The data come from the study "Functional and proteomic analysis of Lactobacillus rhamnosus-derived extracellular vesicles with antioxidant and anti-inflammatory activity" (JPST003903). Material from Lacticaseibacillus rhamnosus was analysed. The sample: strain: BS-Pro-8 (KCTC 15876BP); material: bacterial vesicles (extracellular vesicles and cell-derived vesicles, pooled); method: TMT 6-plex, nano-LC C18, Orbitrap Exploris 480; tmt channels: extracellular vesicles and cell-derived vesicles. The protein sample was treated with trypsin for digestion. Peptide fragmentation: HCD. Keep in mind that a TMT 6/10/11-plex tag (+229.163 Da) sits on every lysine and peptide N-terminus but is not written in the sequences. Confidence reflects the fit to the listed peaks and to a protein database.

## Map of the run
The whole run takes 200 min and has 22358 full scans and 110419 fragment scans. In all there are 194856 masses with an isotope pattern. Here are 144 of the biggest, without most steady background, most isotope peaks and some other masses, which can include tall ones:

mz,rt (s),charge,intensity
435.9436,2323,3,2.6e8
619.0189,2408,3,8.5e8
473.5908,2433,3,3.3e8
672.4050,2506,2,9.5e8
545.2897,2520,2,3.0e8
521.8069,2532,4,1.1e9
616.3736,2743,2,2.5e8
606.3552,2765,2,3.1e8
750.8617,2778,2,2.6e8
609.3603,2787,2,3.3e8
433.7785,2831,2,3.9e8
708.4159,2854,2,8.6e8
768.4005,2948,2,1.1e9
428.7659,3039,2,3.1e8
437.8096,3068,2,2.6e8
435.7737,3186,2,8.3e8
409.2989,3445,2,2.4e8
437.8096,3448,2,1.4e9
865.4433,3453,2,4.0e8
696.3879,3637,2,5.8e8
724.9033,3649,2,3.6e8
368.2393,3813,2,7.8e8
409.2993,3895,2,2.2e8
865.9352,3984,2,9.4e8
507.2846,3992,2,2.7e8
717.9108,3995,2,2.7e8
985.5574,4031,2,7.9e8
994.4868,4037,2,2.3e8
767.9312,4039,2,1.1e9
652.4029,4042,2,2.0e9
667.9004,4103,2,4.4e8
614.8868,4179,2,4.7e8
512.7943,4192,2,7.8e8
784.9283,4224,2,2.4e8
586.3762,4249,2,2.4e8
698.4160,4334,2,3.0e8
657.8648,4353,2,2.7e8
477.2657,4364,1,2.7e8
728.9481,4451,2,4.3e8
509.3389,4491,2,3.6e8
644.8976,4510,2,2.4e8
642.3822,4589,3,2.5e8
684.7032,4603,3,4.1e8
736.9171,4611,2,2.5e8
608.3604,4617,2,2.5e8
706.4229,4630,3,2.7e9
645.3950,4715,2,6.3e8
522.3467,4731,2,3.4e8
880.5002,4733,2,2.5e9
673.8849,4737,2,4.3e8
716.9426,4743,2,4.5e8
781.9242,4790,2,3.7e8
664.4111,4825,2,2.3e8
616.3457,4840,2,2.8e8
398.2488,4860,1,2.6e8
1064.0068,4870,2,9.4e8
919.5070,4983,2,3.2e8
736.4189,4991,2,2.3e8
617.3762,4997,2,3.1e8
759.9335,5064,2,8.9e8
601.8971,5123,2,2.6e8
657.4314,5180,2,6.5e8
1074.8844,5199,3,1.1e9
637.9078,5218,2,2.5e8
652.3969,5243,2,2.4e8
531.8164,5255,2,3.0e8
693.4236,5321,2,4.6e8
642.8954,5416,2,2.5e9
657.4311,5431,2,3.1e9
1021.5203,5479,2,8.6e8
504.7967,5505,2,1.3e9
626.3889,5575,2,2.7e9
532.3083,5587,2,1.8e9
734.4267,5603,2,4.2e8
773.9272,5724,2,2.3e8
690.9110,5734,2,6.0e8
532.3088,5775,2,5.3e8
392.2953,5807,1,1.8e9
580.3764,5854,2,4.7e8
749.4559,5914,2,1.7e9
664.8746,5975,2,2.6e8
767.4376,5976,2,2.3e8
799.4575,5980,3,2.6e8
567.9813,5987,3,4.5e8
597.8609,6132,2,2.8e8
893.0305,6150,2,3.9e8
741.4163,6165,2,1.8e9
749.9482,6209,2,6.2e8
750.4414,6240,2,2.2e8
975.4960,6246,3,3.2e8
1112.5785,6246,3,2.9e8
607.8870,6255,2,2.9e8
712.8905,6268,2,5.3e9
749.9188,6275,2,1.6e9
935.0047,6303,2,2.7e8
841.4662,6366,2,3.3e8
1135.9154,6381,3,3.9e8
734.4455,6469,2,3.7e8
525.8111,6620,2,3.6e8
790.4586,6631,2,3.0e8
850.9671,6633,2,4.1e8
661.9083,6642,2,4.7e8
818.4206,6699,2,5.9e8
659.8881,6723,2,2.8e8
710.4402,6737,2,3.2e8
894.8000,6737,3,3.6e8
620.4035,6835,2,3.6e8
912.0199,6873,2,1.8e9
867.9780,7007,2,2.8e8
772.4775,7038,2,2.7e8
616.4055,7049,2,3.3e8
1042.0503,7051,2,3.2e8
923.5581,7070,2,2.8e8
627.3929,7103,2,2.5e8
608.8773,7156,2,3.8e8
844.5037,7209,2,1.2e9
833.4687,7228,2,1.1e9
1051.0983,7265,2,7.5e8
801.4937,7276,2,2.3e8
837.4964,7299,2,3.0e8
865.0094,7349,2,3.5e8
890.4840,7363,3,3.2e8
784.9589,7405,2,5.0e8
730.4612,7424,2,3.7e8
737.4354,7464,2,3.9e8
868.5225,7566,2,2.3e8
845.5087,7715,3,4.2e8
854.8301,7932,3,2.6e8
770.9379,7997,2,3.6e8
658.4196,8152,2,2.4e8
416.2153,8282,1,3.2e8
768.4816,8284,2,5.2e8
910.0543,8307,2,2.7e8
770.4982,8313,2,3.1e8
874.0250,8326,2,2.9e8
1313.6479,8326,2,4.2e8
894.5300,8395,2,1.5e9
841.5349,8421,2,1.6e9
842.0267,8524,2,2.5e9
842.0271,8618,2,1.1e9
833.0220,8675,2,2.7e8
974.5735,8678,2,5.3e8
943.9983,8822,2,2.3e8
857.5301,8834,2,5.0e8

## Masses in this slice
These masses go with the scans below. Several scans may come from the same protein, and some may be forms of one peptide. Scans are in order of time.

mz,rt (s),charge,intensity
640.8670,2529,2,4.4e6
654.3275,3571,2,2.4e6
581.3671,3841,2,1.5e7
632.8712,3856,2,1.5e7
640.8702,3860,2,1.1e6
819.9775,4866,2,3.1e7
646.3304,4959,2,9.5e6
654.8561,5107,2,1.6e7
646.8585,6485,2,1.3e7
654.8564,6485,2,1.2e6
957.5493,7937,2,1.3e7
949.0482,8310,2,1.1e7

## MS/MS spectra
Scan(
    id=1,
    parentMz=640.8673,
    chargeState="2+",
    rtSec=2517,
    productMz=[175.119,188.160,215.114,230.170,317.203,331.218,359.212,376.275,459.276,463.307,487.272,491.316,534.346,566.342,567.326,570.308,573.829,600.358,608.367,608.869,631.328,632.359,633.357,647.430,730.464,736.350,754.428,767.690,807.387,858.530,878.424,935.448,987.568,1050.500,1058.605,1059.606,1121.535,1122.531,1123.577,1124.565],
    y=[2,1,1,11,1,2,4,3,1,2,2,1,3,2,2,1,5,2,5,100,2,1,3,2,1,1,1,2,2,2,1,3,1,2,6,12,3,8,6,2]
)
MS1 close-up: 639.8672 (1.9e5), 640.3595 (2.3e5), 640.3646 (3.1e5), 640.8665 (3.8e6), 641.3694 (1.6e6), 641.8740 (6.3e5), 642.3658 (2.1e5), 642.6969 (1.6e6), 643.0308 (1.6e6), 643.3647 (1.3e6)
Peak assignments: [(230.17, "intact tag"), (331.22, "a1"), (359.21, "b1"), (376.28, "y1"), (459.28, "a2"), (463.31, "y2"), (487.27, "b2"), (534.35, "y3"), (570.31, "b3-CH4SO"), (608.87, "p-CH4SO++"), (632.36, "p-NH3++"), (647.43, "y4"), (730.46, "y5-CH4SO"), (754.43, "b5-CH4SO"), (858.53, "y6-CH4SO")]
Assignment: EQM[+15.9949]LASK, probability 0.90

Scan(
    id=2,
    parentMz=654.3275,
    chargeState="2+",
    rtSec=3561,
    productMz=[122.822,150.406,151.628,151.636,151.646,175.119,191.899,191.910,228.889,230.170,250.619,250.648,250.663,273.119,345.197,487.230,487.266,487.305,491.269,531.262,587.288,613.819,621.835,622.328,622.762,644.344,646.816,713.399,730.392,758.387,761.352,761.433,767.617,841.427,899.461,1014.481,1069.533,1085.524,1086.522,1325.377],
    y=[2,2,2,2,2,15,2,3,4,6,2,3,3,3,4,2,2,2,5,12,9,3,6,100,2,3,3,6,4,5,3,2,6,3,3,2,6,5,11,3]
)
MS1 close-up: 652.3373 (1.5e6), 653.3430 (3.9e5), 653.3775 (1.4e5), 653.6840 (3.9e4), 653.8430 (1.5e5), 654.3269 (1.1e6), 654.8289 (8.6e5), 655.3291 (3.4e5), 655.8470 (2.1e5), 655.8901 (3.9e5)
Peak assignments: [(175.12, "y1"), (230.17, "intact tag"), (273.12, "y2-NH3"), (345.20, "b1"), (531.26, "b3"), (622.33, "p-CH4SO++"), (644.34, "b4"), (713.40, "y6-CH4SO"), (730.39, "a5"), (758.39, "b5"), (841.43, "b6-CH4SO"), (899.46, "y8-CH4SO"), (1069.53, "b8-CH4SO")]
Assignment: DADINM[+15.9949]LDR, probability 0.99

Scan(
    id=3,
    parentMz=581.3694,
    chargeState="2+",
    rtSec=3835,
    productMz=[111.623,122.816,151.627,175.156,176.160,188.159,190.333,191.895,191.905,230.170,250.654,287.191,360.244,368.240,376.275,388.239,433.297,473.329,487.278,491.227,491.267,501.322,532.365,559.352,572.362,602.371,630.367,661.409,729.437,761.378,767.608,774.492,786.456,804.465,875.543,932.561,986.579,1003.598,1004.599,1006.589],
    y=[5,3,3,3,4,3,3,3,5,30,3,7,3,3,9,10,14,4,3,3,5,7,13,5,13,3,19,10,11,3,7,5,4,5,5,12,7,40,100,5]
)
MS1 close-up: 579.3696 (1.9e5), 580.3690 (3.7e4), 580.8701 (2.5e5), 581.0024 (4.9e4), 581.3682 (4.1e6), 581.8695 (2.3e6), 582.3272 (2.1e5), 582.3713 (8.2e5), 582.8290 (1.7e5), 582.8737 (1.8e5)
Peak assignments: [(230.17, "intact tag"), (287.19, "b1"), (360.24, "a2"), (376.28, "y1"), (388.24, "b2"), (433.30, "y2"), (473.33, "a3"), (501.32, "b3"), (532.37, "y3"), (572.36, "p-H2O++"), (602.37, "a4"), (630.37, "b4"), (661.41, "y4"), (729.44, "b5"), (774.49, "y5"), (786.46, "b6"), (875.54, "y6")]
Assignment: GTLEVGK, probability 0.99

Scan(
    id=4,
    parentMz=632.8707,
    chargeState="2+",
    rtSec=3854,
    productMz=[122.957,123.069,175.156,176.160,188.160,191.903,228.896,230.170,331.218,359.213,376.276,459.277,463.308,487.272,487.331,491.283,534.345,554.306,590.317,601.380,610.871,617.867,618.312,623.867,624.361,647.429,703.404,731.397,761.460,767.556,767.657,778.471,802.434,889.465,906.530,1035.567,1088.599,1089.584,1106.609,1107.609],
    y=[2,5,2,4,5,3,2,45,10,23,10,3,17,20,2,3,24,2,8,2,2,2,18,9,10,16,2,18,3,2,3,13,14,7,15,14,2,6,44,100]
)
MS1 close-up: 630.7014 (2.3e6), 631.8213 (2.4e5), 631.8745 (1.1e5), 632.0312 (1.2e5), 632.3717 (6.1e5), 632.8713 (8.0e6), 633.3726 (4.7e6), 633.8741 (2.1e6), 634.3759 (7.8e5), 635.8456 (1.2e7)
Compared with scan 1, this peptide measures about 15.99 Da lighter. The peaks in common include scan 1's b1, b2, y1, y2, y3 and y4.
Peak assignments: [(230.17, "intact tag"), (331.22, "a1"), (359.21, "b1"), (376.28, "y1"), (459.28, "a2"), (463.31, "y2"), (487.27, "b2"), (534.35, "y3"), (590.32, "a3"), (618.31, "b3"), (623.87, "p-H2O++"), (624.36, "p-NH3++"), (647.43, "y4"), (703.40, "a4"), (731.40, "b4"), (778.47, "y5"), (802.43, "b5"), (889.47, "b6"), (906.53, "y6")]
Assignment: EQMLASK, probability 0.99

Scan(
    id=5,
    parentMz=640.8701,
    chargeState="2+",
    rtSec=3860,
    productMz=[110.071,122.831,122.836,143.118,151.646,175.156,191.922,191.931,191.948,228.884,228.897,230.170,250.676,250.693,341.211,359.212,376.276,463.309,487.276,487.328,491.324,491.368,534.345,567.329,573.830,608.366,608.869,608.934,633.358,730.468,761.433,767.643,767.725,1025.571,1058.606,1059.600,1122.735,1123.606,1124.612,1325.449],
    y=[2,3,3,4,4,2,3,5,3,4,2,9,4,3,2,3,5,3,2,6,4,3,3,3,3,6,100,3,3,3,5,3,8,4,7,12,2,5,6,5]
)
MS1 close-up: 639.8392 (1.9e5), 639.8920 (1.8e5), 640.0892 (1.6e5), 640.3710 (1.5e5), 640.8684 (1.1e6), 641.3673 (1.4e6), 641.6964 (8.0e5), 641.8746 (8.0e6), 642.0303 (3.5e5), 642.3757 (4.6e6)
Same precursor as scan 1, but 22 min later. The peaks in common include scan 1's b1, b2, y1, y2 and y3.
Peak assignments: [(230.17, "intact tag"), (359.21, "b1"), (376.28, "y1"), (463.31, "y2"), (487.28, "b2"), (534.35, "y3"), (608.87, "p-CH4SO++"), (730.47, "y5-CH4SO")]
Assignment: EQM[+15.9949]LASK, probability 0.90

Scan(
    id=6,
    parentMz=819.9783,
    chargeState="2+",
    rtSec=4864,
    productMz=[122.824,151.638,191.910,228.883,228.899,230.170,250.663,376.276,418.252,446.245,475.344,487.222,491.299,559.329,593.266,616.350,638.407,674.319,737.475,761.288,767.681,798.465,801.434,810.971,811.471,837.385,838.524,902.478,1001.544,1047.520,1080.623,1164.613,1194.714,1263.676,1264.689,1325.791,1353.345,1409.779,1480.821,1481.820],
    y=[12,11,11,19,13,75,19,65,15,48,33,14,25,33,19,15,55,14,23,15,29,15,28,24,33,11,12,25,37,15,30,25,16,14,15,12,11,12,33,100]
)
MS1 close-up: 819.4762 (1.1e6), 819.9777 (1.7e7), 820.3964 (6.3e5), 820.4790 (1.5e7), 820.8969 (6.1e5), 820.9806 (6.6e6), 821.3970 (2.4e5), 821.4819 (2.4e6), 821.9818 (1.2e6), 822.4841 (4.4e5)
Peak assignments: [(230.17, "intact tag"), (376.28, "y1"), (418.25, "a2"), (446.25, "b2"), (475.34, "y2"), (559.33, "b3"), (616.35, "b4"), (638.41, "y3"), (737.48, "y4"), (801.43, "b6"), (810.97, "p-H2O++"), (811.47, "p-NH3++"), (838.52, "y5"), (902.48, "b7"), (1001.54, "b8"), (1080.62, "y8"), (1164.61, "b9"), (1263.68, "b10"), (1264.69, "b10 isotope")]
Assignment: SELGGQTVYVK, probability 0.99

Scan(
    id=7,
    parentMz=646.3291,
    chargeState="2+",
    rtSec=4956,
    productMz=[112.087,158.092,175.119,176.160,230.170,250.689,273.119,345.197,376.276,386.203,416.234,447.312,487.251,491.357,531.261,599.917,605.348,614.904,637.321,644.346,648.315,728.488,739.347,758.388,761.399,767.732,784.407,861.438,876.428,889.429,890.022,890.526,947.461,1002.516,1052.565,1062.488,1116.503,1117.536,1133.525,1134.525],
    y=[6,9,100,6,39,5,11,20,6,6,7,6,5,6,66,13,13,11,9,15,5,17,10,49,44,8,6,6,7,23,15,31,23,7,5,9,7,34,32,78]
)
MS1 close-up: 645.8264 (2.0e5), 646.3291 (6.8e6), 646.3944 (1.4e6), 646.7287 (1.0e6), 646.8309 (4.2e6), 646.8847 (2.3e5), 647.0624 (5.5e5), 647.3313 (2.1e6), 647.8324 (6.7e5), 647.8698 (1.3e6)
Compared with scan 2, the neutral mass is about 16.00 Da lighter. The peaks in common include scan 2's b1, b3, b4, b5 and y1.
Peak assignments: [(112.09, "immonium R-NH3"), (158.09, "y1-NH3"), (175.12, "y1"), (230.17, "intact tag"), (273.12, "y2-NH3"), (345.20, "b1"), (386.20, "y3-NH3"), (416.23, "b2"), (531.26, "b3"), (637.32, "p-H2O++"), (644.35, "b4"), (648.32, "y5"), (758.39, "b5"), (761.40, "y6"), (861.44, "a6"), (876.43, "y7"), (889.43, "b6"), (947.46, "y8"), (1002.52, "b7"), (1117.54, "b8")]
Assignment: DADINMLDR, probability 0.99

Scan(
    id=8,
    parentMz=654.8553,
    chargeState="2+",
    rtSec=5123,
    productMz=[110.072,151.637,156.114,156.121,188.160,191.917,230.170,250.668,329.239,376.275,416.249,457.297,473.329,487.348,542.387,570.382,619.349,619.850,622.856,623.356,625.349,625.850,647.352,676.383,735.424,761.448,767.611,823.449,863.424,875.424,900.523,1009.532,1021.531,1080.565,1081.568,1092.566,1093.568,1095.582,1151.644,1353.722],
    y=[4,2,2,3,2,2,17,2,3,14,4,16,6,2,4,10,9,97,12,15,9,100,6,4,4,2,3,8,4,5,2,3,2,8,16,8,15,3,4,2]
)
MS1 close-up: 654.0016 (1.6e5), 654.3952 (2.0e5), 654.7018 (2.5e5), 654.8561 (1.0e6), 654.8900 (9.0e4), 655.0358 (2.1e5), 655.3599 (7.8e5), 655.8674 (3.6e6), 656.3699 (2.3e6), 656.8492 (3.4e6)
Peak assignments: [(230.17, "intact tag"), (622.86, "p-CH4SO++"), (623.36, "p-CH4SO++ isotope"), (900.52, "b6")]
Assignment: IELVTDSM[+15.9949]R, probability 0.60 or another sequence or form, probability 0.40

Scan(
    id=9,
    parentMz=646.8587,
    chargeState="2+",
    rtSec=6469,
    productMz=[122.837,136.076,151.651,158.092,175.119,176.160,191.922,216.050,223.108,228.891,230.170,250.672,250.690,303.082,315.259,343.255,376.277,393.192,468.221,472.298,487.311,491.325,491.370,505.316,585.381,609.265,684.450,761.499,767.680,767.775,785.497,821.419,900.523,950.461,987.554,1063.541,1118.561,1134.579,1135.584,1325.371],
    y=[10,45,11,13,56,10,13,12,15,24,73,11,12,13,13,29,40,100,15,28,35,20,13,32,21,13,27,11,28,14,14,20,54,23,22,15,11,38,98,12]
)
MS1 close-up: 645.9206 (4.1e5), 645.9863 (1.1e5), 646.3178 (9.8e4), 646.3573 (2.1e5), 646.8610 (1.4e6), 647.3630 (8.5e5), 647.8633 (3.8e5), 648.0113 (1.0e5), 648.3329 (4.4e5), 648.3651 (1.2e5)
Peak assignments: [(158.09, "y1-NH3"), (175.12, "y1"), (230.17, "intact tag"), (315.26, "a1"), (343.26, "b1"), (393.19, "y3"), (472.30, "b2"), (585.38, "b3"), (609.27, "y5"), (684.45, "b4"), (785.50, "b5"), (821.42, "y7"), (900.52, "b6"), (950.46, "y8"), (987.55, "b7")]
Assignment: IELVTDSMR, probability 0.99

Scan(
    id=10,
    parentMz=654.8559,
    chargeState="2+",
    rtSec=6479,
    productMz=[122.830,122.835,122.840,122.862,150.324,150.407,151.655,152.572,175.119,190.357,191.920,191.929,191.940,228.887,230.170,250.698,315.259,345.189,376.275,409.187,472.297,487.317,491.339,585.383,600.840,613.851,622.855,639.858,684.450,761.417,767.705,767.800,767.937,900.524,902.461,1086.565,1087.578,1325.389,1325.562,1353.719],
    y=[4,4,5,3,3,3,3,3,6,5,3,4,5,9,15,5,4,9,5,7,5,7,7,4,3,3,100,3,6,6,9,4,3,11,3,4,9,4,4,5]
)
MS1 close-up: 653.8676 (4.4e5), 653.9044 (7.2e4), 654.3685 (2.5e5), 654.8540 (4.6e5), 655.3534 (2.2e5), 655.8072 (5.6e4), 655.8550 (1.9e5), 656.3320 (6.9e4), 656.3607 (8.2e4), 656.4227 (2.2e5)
Compared with scan 9, the neutral mass is about 15.99 Da heavier. Shared peaks include scan 9's b2, b3, b4, b6 and y1. Shifted by that mass: that scan's y3 to 409.19.
Peak assignments: [(175.12, "y1"), (230.17, "intact tag"), (315.26, "a1"), (345.19, "y3-CH4SO"), (409.19, "y3"), (472.30, "b2"), (585.38, "b3"), (622.86, "p-CH4SO++"), (684.45, "b4"), (900.52, "b6"), (902.46, "y8-CH4SO")]
Assignment: IELVTDSM[+15.9949]R, probability 0.90

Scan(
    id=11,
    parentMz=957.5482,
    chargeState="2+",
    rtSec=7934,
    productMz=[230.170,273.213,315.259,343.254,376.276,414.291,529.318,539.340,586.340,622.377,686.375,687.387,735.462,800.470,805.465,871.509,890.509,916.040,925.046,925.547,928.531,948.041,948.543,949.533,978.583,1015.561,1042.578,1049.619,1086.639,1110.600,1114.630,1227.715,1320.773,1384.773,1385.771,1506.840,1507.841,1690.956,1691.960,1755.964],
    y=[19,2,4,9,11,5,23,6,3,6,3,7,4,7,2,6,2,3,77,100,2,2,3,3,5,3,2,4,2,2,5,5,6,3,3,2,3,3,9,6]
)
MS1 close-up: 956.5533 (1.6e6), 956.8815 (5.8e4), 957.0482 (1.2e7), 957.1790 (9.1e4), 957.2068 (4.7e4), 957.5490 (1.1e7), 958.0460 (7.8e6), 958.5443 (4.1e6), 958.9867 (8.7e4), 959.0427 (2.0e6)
Peak assignments: [(230.17, "intact tag"), (315.26, "a1"), (343.25, "b1"), (376.28, "y1"), (414.29, "b2"), (529.32, "b3"), (539.34, "y2"), (586.34, "b4"), (622.38, "y3-CH4SO"), (686.38, "y3"), (687.39, "b5"), (735.46, "y4-CH4SO"), (800.47, "b6"), (871.51, "b7"), (925.05, "p-CH4SO++"), (925.55, "p-CH4SO++ isotope"), (928.53, "b8"), (948.04, "p-H2O++"), (948.54, "p-H2O++ isotope"), (978.58, "y7-CH4SO"), (1015.56, "b9"), (1042.58, "y7"), (1049.62, "y8-CH4SO"), (1086.64, "a10"), (1114.63, "b10"), (1227.72, "b11"), (1320.77, "y11-CH4SO"), (1384.77, "y11"), (1385.77, "y11 isotope"), (1506.84, "y13-CH4SO"), (1507.84, "y13-CH4SO isotope")]
Assignment: LADGTLAGSVLM[+15.9949]YK at M+1, probability 0.99

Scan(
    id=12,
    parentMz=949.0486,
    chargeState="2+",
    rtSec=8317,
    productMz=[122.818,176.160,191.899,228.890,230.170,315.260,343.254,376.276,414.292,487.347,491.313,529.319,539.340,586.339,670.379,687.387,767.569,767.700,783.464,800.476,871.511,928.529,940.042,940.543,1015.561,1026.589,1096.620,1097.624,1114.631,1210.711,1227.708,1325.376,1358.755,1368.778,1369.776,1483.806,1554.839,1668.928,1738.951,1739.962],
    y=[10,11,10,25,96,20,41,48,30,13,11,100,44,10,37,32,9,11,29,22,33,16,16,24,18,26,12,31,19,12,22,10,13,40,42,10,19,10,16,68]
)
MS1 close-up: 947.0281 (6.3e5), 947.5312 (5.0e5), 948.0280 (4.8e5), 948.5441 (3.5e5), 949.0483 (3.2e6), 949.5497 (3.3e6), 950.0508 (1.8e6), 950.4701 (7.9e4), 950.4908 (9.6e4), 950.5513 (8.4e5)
Peak assignments: [(230.17, "intact tag"), (315.26, "a1"), (343.25, "b1"), (376.28, "y1"), (414.29, "b2"), (529.32, "b3"), (539.34, "y2"), (586.34, "b4"), (670.38, "y3"), (687.39, "b5"), (783.46, "y4"), (800.48, "b6"), (871.51, "b7"), (928.53, "b8"), (940.04, "p-H2O++"), (940.54, "p-NH3++"), (1015.56, "b9"), (1026.59, "y7"), (1096.62, "b10-H2O"), (1097.62, "y8"), (1114.63, "b10"), (1210.71, "y9"), (1227.71, "b11"), (1358.76, "b12"), (1368.78, "y11"), (1369.78, "y11 isotope"), (1483.81, "y12"), (1554.84, "y13")]
Assignment: LADGTLAGSVLMYK, probability 0.99

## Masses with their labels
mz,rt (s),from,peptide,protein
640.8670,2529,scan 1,EQM[+15.9949]LASK,N-acetylglucosamine-6-phosphate deacetylase (A0AAX0K2D1)
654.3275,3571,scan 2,DADINM[+15.9949]LDR,N-acetylglucosamine-6-phosphate deacetylase (A0AAX0K2D1)
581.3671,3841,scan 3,GTLEVGK,N-acetylglucosamine-6-phosphate deacetylase (A0AAX0K2D1)
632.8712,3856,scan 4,EQMLASK,N-acetylglucosamine-6-phosphate deacetylase (A0AAX0K2D1)
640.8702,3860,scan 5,EQM[+15.9949]LASK,N-acetylglucosamine-6-phosphate deacetylase (A0AAX0K2D1)
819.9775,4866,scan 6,SELGGQTVYVK,N-acetylglucosamine-6-phosphate deacetylase (A0AAX0K2D1)
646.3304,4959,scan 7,DADINMLDR,N-acetylglucosamine-6-phosphate deacetylase (A0AAX0K2D1)
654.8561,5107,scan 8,IELVTDSM[+15.9949]R (uncertain),"N-acetylglucosamine-6-phosphate deacetylase (A0AAX0K2D1), if the peptide is right"
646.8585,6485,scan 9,IELVTDSMR,N-acetylglucosamine-6-phosphate deacetylase (A0AAX0K2D1)
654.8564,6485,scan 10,IELVTDSM[+15.9949]R,N-acetylglucosamine-6-phosphate deacetylase (A0AAX0K2D1)
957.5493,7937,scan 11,LADGTLAGSVLM[+15.9949]YK at M+1,N-acetylglucosamine-6-phosphate deacetylase (A0AAX0K2D1)
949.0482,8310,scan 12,LADGTLAGSVLMYK,N-acetylglucosamine-6-phosphate deacetylase (A0AAX0K2D1)

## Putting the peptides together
- Scans 1, 2, 3, 4, 5, 6, 7, 9, 10, 11 and 12: 6 peptides of N-acetylglucosamine-6-phosphate deacetylase (BWR10_08860, A0AAX0K2D1). These scans cover residues 202-208, 267-275, 284-294, 300-313 and 348-363 of its 381 residues. Scan 8 may belong here too.